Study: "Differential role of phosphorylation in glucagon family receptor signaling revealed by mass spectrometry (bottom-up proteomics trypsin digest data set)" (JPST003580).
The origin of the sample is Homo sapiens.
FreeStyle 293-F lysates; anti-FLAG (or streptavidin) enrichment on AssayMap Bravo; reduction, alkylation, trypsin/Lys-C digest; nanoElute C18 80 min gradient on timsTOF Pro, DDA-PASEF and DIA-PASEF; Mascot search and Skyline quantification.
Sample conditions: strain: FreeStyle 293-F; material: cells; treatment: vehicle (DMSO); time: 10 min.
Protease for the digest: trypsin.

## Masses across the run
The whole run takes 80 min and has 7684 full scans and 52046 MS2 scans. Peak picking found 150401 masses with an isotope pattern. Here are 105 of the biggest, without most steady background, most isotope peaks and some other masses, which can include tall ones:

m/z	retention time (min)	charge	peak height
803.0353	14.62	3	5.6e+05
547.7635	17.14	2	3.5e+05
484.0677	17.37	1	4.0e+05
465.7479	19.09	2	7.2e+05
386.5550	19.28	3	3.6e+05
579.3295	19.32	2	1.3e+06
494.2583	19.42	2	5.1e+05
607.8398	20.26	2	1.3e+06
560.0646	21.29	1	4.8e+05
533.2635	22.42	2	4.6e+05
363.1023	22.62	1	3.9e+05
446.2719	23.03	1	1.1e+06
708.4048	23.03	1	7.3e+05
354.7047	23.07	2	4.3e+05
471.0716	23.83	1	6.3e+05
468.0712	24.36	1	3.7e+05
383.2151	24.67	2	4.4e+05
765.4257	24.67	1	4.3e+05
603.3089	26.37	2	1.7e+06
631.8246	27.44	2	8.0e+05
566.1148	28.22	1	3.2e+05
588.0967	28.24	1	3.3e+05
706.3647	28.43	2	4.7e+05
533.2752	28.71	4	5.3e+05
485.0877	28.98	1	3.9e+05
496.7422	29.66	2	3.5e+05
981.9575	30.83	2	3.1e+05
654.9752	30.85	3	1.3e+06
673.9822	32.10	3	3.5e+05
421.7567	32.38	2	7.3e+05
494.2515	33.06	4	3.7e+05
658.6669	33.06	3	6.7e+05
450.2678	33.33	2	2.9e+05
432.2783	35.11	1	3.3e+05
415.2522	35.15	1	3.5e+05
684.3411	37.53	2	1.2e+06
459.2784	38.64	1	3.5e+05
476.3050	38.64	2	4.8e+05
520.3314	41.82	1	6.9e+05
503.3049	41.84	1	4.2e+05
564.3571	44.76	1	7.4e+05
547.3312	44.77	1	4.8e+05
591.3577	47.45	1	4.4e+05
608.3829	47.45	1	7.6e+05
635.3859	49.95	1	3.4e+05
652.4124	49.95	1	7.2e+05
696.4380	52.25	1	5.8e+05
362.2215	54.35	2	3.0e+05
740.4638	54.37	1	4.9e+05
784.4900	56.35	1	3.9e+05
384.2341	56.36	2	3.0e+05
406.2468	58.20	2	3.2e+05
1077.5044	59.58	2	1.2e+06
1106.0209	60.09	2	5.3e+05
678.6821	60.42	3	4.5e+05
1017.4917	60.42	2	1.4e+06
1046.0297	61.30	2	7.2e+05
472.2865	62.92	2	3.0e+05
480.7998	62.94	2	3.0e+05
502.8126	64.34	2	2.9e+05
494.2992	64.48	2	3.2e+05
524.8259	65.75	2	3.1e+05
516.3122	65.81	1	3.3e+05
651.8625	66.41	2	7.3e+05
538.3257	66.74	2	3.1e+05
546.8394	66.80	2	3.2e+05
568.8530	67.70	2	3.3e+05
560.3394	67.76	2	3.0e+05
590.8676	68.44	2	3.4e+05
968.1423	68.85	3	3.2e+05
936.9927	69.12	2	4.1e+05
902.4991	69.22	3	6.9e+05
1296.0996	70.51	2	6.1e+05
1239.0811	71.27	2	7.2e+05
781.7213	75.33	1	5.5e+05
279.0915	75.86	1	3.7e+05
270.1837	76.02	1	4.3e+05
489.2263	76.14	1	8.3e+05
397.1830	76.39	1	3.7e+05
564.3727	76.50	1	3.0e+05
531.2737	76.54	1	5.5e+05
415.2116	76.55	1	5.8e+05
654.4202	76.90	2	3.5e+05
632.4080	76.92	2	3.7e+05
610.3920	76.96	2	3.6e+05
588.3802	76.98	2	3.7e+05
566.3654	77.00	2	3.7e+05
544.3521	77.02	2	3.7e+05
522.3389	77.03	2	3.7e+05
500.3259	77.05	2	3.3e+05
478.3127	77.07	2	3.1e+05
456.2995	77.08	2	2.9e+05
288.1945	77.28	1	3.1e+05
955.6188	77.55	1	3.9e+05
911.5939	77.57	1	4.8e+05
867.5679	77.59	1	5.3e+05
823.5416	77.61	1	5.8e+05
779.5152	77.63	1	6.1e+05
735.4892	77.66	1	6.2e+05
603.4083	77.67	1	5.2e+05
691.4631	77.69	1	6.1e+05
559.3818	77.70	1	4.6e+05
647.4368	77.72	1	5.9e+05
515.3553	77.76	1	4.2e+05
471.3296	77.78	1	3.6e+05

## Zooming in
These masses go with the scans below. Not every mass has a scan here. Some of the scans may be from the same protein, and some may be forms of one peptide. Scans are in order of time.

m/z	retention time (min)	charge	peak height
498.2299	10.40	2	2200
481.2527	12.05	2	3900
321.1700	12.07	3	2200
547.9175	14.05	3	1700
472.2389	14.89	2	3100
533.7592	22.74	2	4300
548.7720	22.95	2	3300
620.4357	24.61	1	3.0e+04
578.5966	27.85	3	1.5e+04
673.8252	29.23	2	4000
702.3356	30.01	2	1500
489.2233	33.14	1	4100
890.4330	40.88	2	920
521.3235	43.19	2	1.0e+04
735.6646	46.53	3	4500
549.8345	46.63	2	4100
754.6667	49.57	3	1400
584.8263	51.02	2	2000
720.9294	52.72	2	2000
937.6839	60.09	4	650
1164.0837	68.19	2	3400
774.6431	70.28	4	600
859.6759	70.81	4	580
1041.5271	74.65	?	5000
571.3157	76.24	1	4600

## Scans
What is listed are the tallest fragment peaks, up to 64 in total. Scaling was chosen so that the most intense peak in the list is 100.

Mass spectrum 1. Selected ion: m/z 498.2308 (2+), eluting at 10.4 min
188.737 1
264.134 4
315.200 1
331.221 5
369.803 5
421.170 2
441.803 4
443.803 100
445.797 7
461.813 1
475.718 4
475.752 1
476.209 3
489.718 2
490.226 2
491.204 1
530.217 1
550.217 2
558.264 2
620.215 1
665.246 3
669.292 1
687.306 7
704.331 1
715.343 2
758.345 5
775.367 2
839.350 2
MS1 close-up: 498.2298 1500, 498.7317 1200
Potential peptides: {"[Carbamidomethyl]-YAEEDRR": "probable"}
Protein: Stress-70 protein, mitochondrial (HSPA9, P38646)
Matched peaks:
- 331.221: y2
- 704.331: y5
- 775.367: y6
- 421.170: b3
- 550.217: b4
- 665.246: b5
- 558.264: y4-NH3
- 687.306: y5-NH3
- 758.345: y6-NH3
- 264.134: a2
- 489.718: precursor-NH3^2+
- 530.217: internal EEDR

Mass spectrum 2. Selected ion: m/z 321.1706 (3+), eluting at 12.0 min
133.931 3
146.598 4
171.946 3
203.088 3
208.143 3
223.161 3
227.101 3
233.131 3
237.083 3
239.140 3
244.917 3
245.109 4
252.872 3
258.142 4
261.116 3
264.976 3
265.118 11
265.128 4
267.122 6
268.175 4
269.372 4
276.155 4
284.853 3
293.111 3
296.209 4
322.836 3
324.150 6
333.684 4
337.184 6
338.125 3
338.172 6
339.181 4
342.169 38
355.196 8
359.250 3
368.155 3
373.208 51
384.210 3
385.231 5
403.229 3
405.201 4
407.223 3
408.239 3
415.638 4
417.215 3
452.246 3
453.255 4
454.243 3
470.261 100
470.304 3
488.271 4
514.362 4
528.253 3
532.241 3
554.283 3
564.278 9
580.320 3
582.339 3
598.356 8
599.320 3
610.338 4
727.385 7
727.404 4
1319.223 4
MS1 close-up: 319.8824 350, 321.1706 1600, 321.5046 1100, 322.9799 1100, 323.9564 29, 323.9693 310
Potential peptides: {"AYEKPPEK": "secure"}
Protein: Interleukin enhancer-binding factor 2 (ILF2, Q12905)
Matched peaks:
- 276.155: y2
- 373.208: y3
- 470.261: y4
- 598.356: y5
- 727.404: y6
- 258.142: y2-H2O
- 355.196: y3-H2O
- 452.246: y4-H2O
- 227.101: internal PE
- 265.118: internal YE-CO
- 293.111: internal YE

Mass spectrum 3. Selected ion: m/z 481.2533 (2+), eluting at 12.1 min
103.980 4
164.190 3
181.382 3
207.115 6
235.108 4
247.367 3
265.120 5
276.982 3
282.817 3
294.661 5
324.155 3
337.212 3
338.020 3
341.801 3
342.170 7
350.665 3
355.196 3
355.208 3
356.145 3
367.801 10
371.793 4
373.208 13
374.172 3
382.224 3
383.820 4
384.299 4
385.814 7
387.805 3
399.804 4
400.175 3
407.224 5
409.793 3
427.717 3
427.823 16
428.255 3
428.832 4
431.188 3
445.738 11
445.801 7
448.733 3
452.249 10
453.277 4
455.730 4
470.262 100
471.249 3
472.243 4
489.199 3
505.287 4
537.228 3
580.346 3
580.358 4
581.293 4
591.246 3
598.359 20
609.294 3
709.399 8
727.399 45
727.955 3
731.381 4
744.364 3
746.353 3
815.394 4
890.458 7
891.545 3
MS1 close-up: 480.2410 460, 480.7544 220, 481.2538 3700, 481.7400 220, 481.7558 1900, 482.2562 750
The same neutral mass as scan 2, in a different charge state and at about the same time. Shared peaks include scan 2's y3, y4, y5 and y6.
Potential peptides: {"AYEKPPEK": "secure"}
Protein: Interleukin enhancer-binding factor 2 (ILF2, Q12905)
Matched peaks:
- 373.208: y3
- 470.262: y4
- 598.359: y5
- 727.399: y6
- 890.458: y7
- 445.738: y7^2+
- 235.108: b2
- 815.394: b7
- 355.196: y3-H2O
- 452.249: y4-H2O
- 580.346: y5-H2O
- 207.115: a2
- 324.155: internal PPE

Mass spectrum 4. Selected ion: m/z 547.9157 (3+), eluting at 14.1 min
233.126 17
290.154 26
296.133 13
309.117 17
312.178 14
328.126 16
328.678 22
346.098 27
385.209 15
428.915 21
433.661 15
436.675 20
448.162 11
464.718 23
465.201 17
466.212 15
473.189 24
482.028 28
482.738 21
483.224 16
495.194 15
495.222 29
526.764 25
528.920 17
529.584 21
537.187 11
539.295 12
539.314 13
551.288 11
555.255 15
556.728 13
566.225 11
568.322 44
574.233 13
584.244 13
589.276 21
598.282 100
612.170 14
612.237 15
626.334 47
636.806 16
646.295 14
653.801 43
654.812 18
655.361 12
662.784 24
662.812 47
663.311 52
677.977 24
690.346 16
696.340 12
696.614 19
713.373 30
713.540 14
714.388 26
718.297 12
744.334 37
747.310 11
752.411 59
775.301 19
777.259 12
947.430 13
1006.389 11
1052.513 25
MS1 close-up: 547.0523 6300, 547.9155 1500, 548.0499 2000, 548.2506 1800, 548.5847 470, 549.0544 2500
Potential peptides: {"GPYESGSGH[Carbamidomethyl]SSGLGHR": "favoured"}
Protein: Hornerin (HRNR, Q86YZ3), a common contaminant, if the peptide is right
Matched peaks:
- 312.178: y2
- 539.314: y5
- 626.334: y6
- 713.373: y7
- 482.738: y9^2+
- 598.282: y12^2+
- 662.812: y13^2+
- 744.334: y14^2+
- 696.340: y7-NH3
- 947.430: y9-NH3
- 589.276: y12-H2O^2+
- 653.801: y13-H2O^2+
- 290.154: a3
- 663.311: y13^2+ 13C

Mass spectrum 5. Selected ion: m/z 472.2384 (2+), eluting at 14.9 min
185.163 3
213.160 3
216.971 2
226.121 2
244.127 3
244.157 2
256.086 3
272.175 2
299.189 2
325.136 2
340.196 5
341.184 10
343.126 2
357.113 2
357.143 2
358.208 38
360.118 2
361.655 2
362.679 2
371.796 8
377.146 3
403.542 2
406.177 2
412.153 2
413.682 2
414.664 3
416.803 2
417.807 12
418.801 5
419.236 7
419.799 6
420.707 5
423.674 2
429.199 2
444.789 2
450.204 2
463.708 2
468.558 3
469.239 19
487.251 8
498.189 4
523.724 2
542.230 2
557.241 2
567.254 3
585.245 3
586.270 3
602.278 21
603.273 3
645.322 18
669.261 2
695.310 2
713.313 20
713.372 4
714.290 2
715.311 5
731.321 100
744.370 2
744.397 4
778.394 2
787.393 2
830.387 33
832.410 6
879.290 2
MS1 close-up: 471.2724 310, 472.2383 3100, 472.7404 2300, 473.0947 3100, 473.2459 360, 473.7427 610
Potential peptides: {"IVEDEPNK": "secure"}
Protein: Exportin-2 (CSE1L, P55060)
Matched peaks:
- 358.208: y3
- 487.251: y4
- 244.127: y4^2+
- 602.278: y5
- 731.321: y6
- 830.387: y7
- 213.160: b2
- 586.270: b5
- 340.196: y3-H2O
- 341.184: y3-NH3
- 469.239: y4-H2O
- 585.245: y5-NH3
- 713.313: y6-H2O
- 714.290: y6-NH3
- 185.163: a2

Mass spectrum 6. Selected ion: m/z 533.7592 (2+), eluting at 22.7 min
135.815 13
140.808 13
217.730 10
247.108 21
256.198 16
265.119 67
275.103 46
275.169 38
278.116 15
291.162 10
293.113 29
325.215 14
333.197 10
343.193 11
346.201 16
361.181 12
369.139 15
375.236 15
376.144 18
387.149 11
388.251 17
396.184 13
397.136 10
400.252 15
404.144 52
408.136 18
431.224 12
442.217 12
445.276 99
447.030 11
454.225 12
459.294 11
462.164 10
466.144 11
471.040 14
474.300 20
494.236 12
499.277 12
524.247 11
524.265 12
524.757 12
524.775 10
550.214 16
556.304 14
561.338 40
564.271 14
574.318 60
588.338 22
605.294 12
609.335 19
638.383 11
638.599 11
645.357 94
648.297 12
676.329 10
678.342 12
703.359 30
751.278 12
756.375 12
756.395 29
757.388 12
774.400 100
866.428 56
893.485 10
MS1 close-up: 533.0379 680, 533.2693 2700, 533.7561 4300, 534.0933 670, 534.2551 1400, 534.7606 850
Potential peptides: no reliable match

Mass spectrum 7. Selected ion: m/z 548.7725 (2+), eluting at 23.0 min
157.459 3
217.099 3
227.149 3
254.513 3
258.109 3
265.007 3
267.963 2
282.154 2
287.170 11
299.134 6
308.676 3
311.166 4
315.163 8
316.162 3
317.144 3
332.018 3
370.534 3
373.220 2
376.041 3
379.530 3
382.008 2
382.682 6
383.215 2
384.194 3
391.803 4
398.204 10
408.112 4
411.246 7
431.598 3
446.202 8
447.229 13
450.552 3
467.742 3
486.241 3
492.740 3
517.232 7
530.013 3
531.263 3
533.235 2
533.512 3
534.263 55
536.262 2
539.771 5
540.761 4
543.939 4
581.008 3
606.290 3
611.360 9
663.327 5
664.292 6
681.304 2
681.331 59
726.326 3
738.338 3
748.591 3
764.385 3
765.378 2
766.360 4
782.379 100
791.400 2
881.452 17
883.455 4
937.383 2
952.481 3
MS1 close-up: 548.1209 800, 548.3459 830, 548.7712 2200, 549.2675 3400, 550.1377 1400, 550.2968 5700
Potential peptides: {"SGAVTFSSQGR": "secure"}
Protein: WD repeat and HMG-box DNA-binding protein 1 (WDHD1, O75717)
Matched peaks:
- 447.229: y4
- 534.263: y5
- 681.331: y6
- 782.379: y7
- 881.452: y8
- 952.481: y9
- 315.163: b4
- 517.232: y5-NH3
- 663.327: y6-H2O
- 664.292: y6-NH3
- 382.682: y7-H2O^2+
- 467.742: y9-H2O^2+
- 398.204: b5-H2O
- 287.170: a4
- 539.771: precursor-H2O^2+

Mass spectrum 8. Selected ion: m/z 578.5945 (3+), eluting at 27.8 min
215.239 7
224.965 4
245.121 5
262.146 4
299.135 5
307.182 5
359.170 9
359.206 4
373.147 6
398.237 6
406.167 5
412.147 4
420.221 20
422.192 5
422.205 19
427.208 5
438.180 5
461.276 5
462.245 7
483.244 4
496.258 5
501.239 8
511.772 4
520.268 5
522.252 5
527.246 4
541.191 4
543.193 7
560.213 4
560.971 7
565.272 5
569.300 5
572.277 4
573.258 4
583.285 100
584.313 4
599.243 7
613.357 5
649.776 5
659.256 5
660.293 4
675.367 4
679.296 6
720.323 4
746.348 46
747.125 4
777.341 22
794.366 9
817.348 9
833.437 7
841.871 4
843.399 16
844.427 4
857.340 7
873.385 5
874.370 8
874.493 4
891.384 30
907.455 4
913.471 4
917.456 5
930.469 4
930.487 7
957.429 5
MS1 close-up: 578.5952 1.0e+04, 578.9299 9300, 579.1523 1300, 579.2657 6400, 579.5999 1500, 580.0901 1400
Potential peptides: {"[Carbamidomethyl]-KFEEEGNPYYSSAR": "outside chance", "KFEE[Carbamidomethyl]EGNPYYSSAR": "outside chance", "KFE[Carbamidomethyl]EEGNPYYSSAR": "outside chance"}
The fragments leave the site open.
Protein: Methylcrotonoyl-CoA carboxylase beta chain, mitochondrial (MCCC2, Q9HCC0), if the peptide is right
Matched peaks (best match):
- 420.221: y4
- 583.285: y5
- 746.348: y6
- 843.399: y7
- 422.205: y7^2+
- 720.323: b5
- 777.341: b6
- 891.384: b7
- 565.272: y5-H2O
- 873.385: b7-H2O
- 874.370: b7-NH3

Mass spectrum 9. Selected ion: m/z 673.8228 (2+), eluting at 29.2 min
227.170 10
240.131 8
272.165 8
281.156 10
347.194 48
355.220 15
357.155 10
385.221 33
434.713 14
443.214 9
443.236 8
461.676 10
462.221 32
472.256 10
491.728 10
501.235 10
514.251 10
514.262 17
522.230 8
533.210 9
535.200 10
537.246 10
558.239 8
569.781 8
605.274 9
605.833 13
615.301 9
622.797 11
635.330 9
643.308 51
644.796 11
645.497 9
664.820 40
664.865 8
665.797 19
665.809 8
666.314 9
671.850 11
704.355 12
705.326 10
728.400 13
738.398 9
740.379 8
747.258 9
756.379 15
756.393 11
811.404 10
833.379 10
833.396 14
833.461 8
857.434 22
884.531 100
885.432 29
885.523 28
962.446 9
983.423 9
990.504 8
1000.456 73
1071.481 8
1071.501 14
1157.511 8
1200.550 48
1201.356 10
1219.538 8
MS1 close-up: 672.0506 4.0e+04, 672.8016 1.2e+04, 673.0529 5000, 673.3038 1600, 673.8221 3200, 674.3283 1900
Potential peptides: {"RLDEELEDAEK": "secure"}
Protein: 26S proteasome non-ATPase regulatory subunit 6 (PSMD6, Q15008)
Matched peaks:
- 347.194: y3
- 462.221: y4
- 704.355: y6
- 833.396: y7
- 962.446: y8
- 385.221: b3
- 514.262: b4
- 643.308: b5
- 756.393: b6
- 885.432: b7
- 443.214: b7^2+
- 1000.456: b8
- 1071.501: b9
- 1200.550: b10
- 434.713: b7-NH3^2+
- 983.423: b8-NH3
- 491.728: b8-H2O^2+
- 728.400: a6
- 664.820: precursor-H2O^2+

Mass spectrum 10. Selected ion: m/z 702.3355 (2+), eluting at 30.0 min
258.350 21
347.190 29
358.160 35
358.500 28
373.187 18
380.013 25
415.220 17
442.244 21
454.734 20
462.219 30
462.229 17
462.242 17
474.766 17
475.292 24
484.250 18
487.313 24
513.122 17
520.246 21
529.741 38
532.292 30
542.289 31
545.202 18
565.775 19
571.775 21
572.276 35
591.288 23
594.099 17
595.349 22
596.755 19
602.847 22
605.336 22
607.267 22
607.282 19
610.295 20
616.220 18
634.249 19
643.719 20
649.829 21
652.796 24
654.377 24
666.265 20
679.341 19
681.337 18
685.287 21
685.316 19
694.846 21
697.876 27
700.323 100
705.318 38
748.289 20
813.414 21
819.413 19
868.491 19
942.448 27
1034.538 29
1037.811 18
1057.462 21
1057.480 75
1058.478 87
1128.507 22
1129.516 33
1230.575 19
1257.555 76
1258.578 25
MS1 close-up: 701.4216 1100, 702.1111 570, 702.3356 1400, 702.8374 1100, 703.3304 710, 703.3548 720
Potential peptides: {"[Carbamidomethyl]-RLDEELEDAEK": "outside chance", "RLD[Carbamidomethyl]EELEDAEK": "outside chance"}
The fragments leave the site open.
Protein: 26S proteasome non-ATPase regulatory subunit 6 (PSMD6, Q15008), if the peptide is right
Matched peaks (best match):
- 347.190: y3
- 462.219: y4
- 442.244: b3
- 700.323: b5
- 813.414: b6
- 942.448: b7
- 1057.480: b8
- 1128.507: b9
- 1257.555: b10
- 520.246: b8-H2O^2+
- 358.160: internal LDE
- 1058.478: b8 13C

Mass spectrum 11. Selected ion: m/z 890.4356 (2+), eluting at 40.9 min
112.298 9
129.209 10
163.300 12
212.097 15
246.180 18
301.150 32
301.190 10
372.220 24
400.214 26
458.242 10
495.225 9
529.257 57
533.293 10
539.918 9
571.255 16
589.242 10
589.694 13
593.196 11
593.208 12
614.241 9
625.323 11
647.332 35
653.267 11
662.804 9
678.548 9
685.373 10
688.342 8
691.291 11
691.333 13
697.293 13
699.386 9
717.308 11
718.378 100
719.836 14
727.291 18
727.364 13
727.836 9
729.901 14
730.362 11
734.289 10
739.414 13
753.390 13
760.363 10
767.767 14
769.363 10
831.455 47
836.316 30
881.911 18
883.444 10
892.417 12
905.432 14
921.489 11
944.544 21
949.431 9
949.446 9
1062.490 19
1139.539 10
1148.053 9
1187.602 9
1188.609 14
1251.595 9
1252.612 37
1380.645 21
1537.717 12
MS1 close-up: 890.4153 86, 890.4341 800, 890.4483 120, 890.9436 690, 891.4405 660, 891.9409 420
Potential peptides: {"[Carbamidomethyl]-VSGVEC[Carbamidomethyl]M[Oxidation]IIANDATVK": "favoured"}
Protein: Methylcrotonoyl-CoA carboxylase beta chain, mitochondrial (MCCC2, Q9HCC0), if the peptide is right
Matched peaks:
- 246.180: y2
- 533.293: y5
- 647.332: y6
- 718.378: y7
- 831.455: y8
- 944.544: y9
- 1251.595: y11
- 1380.645: y12
- 301.150: b3
- 400.214: b4
- 529.257: b5
- 836.316: b7
- 1062.490: b9
- 1187.602: y11-CH4SO
- 760.363: y14-NH3^2+
- 881.911: precursor-NH3^2+
- 1188.609: y11-CH4SO 13C

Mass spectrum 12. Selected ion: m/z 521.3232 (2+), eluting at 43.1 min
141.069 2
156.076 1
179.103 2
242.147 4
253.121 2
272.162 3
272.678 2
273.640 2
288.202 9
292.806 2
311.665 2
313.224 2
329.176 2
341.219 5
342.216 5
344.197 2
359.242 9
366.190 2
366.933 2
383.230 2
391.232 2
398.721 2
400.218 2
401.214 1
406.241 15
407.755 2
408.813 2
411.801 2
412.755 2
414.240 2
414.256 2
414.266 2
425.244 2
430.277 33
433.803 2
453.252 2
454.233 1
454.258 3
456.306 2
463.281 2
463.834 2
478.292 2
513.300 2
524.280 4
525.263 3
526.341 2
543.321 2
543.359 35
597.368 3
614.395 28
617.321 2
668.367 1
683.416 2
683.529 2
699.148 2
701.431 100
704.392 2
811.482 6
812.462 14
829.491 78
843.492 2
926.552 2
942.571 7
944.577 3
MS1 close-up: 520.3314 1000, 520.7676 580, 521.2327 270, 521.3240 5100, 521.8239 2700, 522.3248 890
Potential peptides: {"VLQSALAAIR": "secure"}
Protein: Interleukin enhancer-binding factor 2 (ILF2, Q12905)
Matched peaks:
- 288.202: y2
- 359.242: y3
- 430.277: y4
- 543.359: y5
- 614.395: y6
- 701.431: y7
- 829.491: y8
- 942.571: y9
- 341.219: b3
- 683.416: b7
- 342.216: y3-NH3
- 526.341: y5-NH3
- 597.368: y6-NH3
- 811.482: y8-H2O
- 812.462: y8-NH3
- 406.241: y8-H2O^2+
- 463.281: y9-NH3^2+
- 313.224: a3
- 272.162: internal SAL
- 400.218: internal LQSA

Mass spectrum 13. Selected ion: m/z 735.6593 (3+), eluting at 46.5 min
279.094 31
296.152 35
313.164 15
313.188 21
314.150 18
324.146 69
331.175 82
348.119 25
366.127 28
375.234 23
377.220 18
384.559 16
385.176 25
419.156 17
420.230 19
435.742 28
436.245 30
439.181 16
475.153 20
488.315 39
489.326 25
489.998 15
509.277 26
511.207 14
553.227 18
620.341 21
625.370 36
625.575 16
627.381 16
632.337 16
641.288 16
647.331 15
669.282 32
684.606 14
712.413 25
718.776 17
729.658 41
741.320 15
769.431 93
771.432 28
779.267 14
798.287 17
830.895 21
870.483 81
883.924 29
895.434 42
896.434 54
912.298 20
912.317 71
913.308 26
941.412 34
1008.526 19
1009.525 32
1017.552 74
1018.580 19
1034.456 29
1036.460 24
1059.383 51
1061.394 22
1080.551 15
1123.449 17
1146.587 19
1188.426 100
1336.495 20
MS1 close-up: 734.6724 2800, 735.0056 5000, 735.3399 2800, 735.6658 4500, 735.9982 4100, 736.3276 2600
Potential peptides: {"HWDQDDDFEFTGSHLTVR": "secure"}
Protein: Lysine-specific histone demethylase 1A (KDM1A, O60341)
Matched peaks:
- 375.234: y3
- 488.315: y4
- 625.370: y5
- 313.188: y5^2+
- 712.413: y6
- 769.431: y7
- 870.483: y8
- 435.742: y8^2+
- 1017.552: y9
- 509.277: y9^2+
- 1146.587: y10
- 647.331: y11^2+
- 941.412: y16^2+
- 1034.456: y17^2+
- 324.146: b2
- 439.181: b3
- 912.317: b7
- 1059.383: b8
- 1188.426: b9
- 718.776: b11^2+
- 779.267: b6-H2O
- 296.152: a2
- 729.658: precursor-H2O^3+
- 436.245: y8^2+ 13C

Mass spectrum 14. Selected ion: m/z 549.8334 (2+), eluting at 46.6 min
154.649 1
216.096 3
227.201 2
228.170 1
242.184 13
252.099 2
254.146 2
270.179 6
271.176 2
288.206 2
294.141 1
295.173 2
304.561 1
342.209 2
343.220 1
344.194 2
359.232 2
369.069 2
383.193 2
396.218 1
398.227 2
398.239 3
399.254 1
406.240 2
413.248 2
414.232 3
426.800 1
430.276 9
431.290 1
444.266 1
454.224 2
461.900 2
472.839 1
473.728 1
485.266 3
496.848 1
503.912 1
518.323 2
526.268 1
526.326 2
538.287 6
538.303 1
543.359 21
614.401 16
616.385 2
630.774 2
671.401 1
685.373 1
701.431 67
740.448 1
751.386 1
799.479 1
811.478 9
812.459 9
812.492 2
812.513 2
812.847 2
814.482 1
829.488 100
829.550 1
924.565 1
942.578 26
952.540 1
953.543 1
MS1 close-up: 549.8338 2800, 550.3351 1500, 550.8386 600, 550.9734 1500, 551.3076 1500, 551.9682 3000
Compared with scan 12, the neutral mass is about 57.02 Da heavier. Shared peaks include scan 12's y2, y4, y5, y6, y7, y8 and y9. Moved by the same mass: that scan's b3 to 398.239.
Potential peptides: {"[Carbamidomethyl]-VLQSALAAIR": "probable"}
Protein: Interleukin enhancer-binding factor 2 (ILF2, Q12905)
Matched peaks:
- 288.206: y2
- 430.276: y4
- 543.359: y5
- 614.401: y6
- 701.431: y7
- 829.488: y8
- 942.578: y9
- 270.179: b2
- 398.239: b3
- 485.266: b4
- 811.478: b8
- 924.565: b9
- 271.176: y2-NH3
- 342.209: y3-NH3
- 413.248: y4-NH3
- 526.326: y5-NH3
- 812.459: y8-NH3
- 406.240: y8-H2O^2+
- 538.303: b5-H2O
- 242.184: a2
- 216.096: internal QS

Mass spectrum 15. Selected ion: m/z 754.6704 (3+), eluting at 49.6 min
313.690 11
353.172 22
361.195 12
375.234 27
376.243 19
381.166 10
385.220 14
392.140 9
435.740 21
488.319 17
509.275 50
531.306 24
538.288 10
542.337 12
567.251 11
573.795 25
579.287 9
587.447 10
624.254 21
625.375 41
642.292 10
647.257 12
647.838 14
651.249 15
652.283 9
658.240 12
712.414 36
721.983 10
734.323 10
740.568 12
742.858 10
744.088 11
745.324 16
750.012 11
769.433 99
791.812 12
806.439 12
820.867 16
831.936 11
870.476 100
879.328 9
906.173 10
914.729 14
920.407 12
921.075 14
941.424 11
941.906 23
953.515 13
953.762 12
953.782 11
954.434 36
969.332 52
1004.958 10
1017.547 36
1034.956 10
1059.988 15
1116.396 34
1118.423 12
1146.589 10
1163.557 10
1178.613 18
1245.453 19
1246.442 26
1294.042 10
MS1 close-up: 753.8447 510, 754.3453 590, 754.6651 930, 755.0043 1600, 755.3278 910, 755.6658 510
Potential peptides: {"[Carbamidomethyl]-HWDQDDDFEFTGSHLTVR": "uncertain", "H[Carbamidomethyl]WDQDDDFEFTGSHLTVR": "outside chance"}
The fragments leave the site open.
Protein: Lysine-specific histone demethylase 1A (KDM1A, O60341), if the peptide is right
Matched peaks (best match):
- 375.234: y3
- 488.319: y4
- 625.375: y5
- 712.414: y6
- 769.433: y7
- 385.220: y7^2+
- 870.476: y8
- 435.740: y8^2+
- 1017.547: y9
- 509.275: y9^2+
- 1146.589: y10
- 573.795: y10^2+
- 941.424: y16^2+
- 381.166: b2
- 624.254: b4
- 969.332: b7
- 1116.396: b8
- 1245.453: b9
- 879.328: b14-NH3^2+
- 353.172: a2

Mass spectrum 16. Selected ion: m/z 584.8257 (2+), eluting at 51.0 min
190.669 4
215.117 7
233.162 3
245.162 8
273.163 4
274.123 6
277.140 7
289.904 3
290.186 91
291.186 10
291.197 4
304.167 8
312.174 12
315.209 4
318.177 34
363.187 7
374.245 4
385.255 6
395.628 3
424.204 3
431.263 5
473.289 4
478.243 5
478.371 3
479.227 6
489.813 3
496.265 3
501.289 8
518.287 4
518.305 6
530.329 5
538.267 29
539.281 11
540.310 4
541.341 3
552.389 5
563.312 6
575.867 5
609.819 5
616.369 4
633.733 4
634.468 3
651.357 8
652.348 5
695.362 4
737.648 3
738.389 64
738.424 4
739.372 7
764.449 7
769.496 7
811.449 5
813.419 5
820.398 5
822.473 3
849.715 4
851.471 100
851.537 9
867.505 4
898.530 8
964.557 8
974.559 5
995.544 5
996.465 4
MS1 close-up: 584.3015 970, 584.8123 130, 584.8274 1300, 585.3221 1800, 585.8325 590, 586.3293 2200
Potential peptides: {"[Carbamidomethyl]-FLLSLPEHR": "favoured"}
Protein: 26S proteasome non-ATPase regulatory subunit 6 (PSMD6, Q15008), if the peptide is right
Matched peaks:
- 312.174: y2
- 538.267: y4
- 651.357: y5
- 738.389: y6
- 851.471: y7
- 964.557: y8
- 318.177: b2
- 431.263: b3
- 518.305: b4
- 290.186: a2

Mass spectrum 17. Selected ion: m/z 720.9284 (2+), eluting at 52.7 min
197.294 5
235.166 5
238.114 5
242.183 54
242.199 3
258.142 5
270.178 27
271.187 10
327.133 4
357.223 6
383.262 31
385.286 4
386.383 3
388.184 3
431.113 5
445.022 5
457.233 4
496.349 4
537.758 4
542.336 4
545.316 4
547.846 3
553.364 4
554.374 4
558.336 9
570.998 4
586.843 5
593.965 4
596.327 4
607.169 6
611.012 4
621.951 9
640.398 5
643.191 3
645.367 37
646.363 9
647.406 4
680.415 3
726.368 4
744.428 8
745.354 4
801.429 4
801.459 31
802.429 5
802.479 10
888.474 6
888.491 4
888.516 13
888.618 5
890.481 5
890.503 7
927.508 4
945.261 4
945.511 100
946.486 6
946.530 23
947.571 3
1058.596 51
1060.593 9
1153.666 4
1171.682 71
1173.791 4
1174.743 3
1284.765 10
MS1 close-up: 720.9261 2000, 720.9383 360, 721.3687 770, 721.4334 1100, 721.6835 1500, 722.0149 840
Potential peptides: {"[Carbamidomethyl]-VIIIGSGVSGLAAAR": "probable"}
Protein: Lysine-specific histone demethylase 1A (KDM1A, O60341)
Matched peaks:
- 558.336: y6
- 645.367: y7
- 744.428: y8
- 801.459: y9
- 888.491: y10
- 945.511: y11
- 1058.596: y12
- 1171.682: y13
- 1284.765: y14
- 270.178: b2
- 383.262: b3
- 496.349: b4
- 553.364: b5
- 640.398: b6
- 927.508: y11-H2O
- 1153.666: y13-H2O
- 242.183: a2

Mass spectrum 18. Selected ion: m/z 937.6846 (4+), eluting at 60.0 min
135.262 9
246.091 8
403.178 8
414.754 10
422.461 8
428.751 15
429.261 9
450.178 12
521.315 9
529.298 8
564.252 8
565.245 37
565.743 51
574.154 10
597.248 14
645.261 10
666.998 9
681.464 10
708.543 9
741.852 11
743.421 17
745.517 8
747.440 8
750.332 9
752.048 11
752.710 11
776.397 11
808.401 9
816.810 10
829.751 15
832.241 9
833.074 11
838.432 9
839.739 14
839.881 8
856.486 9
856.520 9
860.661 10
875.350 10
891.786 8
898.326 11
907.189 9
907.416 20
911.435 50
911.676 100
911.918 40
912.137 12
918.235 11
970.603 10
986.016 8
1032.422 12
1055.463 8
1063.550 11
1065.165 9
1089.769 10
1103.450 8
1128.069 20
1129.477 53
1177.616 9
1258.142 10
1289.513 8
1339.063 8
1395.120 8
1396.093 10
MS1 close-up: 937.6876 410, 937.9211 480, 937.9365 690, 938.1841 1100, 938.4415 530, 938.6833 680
Potential peptides: no reliable match

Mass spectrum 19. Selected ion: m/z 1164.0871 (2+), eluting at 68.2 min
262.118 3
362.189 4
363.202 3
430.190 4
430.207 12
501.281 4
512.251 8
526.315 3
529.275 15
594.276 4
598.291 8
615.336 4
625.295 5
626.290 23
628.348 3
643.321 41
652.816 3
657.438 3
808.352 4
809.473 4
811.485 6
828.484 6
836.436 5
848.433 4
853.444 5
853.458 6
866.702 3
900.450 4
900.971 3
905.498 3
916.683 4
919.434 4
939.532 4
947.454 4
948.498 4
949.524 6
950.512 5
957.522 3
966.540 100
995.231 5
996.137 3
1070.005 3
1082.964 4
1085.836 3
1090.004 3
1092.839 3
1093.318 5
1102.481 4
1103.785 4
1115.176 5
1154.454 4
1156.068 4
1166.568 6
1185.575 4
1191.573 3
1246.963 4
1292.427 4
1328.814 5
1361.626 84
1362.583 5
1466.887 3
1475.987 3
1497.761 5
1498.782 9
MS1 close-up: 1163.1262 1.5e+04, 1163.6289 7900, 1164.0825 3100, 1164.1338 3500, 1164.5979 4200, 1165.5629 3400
Potential peptides: {"[Carbamidomethyl]-GPAFVNPLIPESPEEEELFR": "outside chance"}
Protein: Acyl-coenzyme A thioesterase 9, mitochondrial (ACOT9, Q9Y305), if the peptide is right
Matched peaks:
- 1361.626: y11
- 430.207: b4
- 529.275: b5
- 643.321: b6
- 853.458: b8
- 966.540: b9
- 626.290: b6-NH3
- 836.436: b8-NH3
- 949.524: b9-NH3
- 501.281: a5

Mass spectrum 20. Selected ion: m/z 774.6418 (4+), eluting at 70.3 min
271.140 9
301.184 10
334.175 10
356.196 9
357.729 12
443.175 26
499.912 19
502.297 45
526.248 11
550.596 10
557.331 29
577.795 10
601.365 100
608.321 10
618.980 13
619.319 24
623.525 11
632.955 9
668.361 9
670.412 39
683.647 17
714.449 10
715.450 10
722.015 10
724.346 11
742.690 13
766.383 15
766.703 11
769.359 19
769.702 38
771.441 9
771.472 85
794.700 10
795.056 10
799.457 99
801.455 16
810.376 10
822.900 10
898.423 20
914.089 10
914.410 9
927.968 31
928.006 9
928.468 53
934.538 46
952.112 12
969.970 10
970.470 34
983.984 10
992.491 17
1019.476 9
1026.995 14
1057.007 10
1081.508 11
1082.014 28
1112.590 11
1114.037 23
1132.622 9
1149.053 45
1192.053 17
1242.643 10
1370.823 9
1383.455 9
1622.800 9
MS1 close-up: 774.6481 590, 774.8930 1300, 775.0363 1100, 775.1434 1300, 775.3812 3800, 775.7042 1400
Potential peptides: {"KLDVTIEPSEEPLFPADELYGIVGANLK, carrying a calcium ion in place of two protons (+37.947 Da) at an undetermined site": "uncertain"}
Protein: Methylcrotonoyl-CoA carboxylase beta chain, mitochondrial (MCCC2, Q9HCC0), if the peptide is right
Matched peaks:
- 502.297: y5
- 601.365: y6
- 301.184: y6^2+
- 714.449: y7
- 357.729: y7^2+
- 771.472: y8
- 934.538: y9
- 822.900: y15^2+
- 927.968: y17^2+
- 992.491: y18^2+
- 1057.007: y19^2+
- 1149.053: y21^2+
- 557.331: b5
- 670.412: b6
- 799.457: b7
- 1112.590: b10
- 1081.508: b19^2+
- 983.984: y18-NH3^2+
- 334.175: internal LYG
- 443.175: internal EPSE
- 928.468: y17^2+ 13C

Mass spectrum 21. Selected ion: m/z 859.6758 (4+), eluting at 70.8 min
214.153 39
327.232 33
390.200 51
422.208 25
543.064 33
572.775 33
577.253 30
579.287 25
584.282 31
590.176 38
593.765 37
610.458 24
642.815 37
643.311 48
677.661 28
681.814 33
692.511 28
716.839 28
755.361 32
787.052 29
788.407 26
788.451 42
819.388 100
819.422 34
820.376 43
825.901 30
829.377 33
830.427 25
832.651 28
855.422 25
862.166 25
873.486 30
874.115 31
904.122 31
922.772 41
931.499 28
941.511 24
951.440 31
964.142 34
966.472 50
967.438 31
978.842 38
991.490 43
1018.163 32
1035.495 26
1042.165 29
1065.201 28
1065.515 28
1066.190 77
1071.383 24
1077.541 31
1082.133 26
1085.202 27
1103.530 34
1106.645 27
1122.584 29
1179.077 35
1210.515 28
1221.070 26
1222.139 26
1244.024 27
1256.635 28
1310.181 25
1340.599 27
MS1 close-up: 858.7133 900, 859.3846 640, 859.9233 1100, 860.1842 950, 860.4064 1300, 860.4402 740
Potential peptides: no reliable match

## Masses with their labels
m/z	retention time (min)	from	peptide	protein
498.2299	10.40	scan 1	[Carbamidomethyl]-YAEEDRR	HSPA9
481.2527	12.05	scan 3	AYEKPPEK	ILF2
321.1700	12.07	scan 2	AYEKPPEK	ILF2
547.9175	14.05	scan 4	GPYESGSGH[Carbamidomethyl]SSGLGHR (uncertain)	HRNR, a contaminant, if the peptide is right
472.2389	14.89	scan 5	IVEDEPNK	CSE1L
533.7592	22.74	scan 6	unknown	-
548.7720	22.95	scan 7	SGAVTFSSQGR	WDHD1
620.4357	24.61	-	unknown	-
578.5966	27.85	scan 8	[Carbamidomethyl]-KFEEEGNPYYSSAR (only a guess)	MCCC2, if the peptide is right
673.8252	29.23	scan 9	RLDEELEDAEK	PSMD6
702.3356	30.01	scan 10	[Carbamidomethyl]-RLDEELEDAEK (only a guess)	PSMD6, if the peptide is right
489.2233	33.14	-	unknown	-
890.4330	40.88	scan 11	[Carbamidomethyl]-VSGVEC[Carbamidomethyl]M[Oxidation]IIANDATVK (uncertain)	MCCC2, if the peptide is right
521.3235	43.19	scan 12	VLQSALAAIR	ILF2
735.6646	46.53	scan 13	HWDQDDDFEFTGSHLTVR	KDM1A
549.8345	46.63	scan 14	[Carbamidomethyl]-VLQSALAAIR	ILF2
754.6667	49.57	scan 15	[Carbamidomethyl]-HWDQDDDFEFTGSHLTVR (only a guess)	KDM1A, if the peptide is right
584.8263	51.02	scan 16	[Carbamidomethyl]-FLLSLPEHR (uncertain)	PSMD6, if the peptide is right
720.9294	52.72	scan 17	[Carbamidomethyl]-VIIIGSGVSGLAAAR	KDM1A
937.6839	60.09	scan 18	unknown	-
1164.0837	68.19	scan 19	[Carbamidomethyl]-GPAFVNPLIPESPEEEELFR (only a guess)	ACOT9, if the peptide is right
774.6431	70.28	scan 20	KLDVTIEPSEEPLFPADELYGIVGANLK with a calcium ion in place of two protons (+37.947 Da); the site is not settled (only a guess)	MCCC2, if the peptide is right
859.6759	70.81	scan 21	unknown	-
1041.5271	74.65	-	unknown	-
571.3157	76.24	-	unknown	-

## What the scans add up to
- Scans 2, 3, 12 and 14: 2 peptides of Interleukin enhancer-binding factor 2 (ILF2, Q12905). These scans cover residues 197-206 and 357-364 of its 390 residues.
- Scans 13 and 17: 2 peptides of Lysine-specific histone demethylase 1A (KDM1A, O60341). These scans cover residues 281-295 and 551-568 of its 852 residues. Scan 15 may belong here too.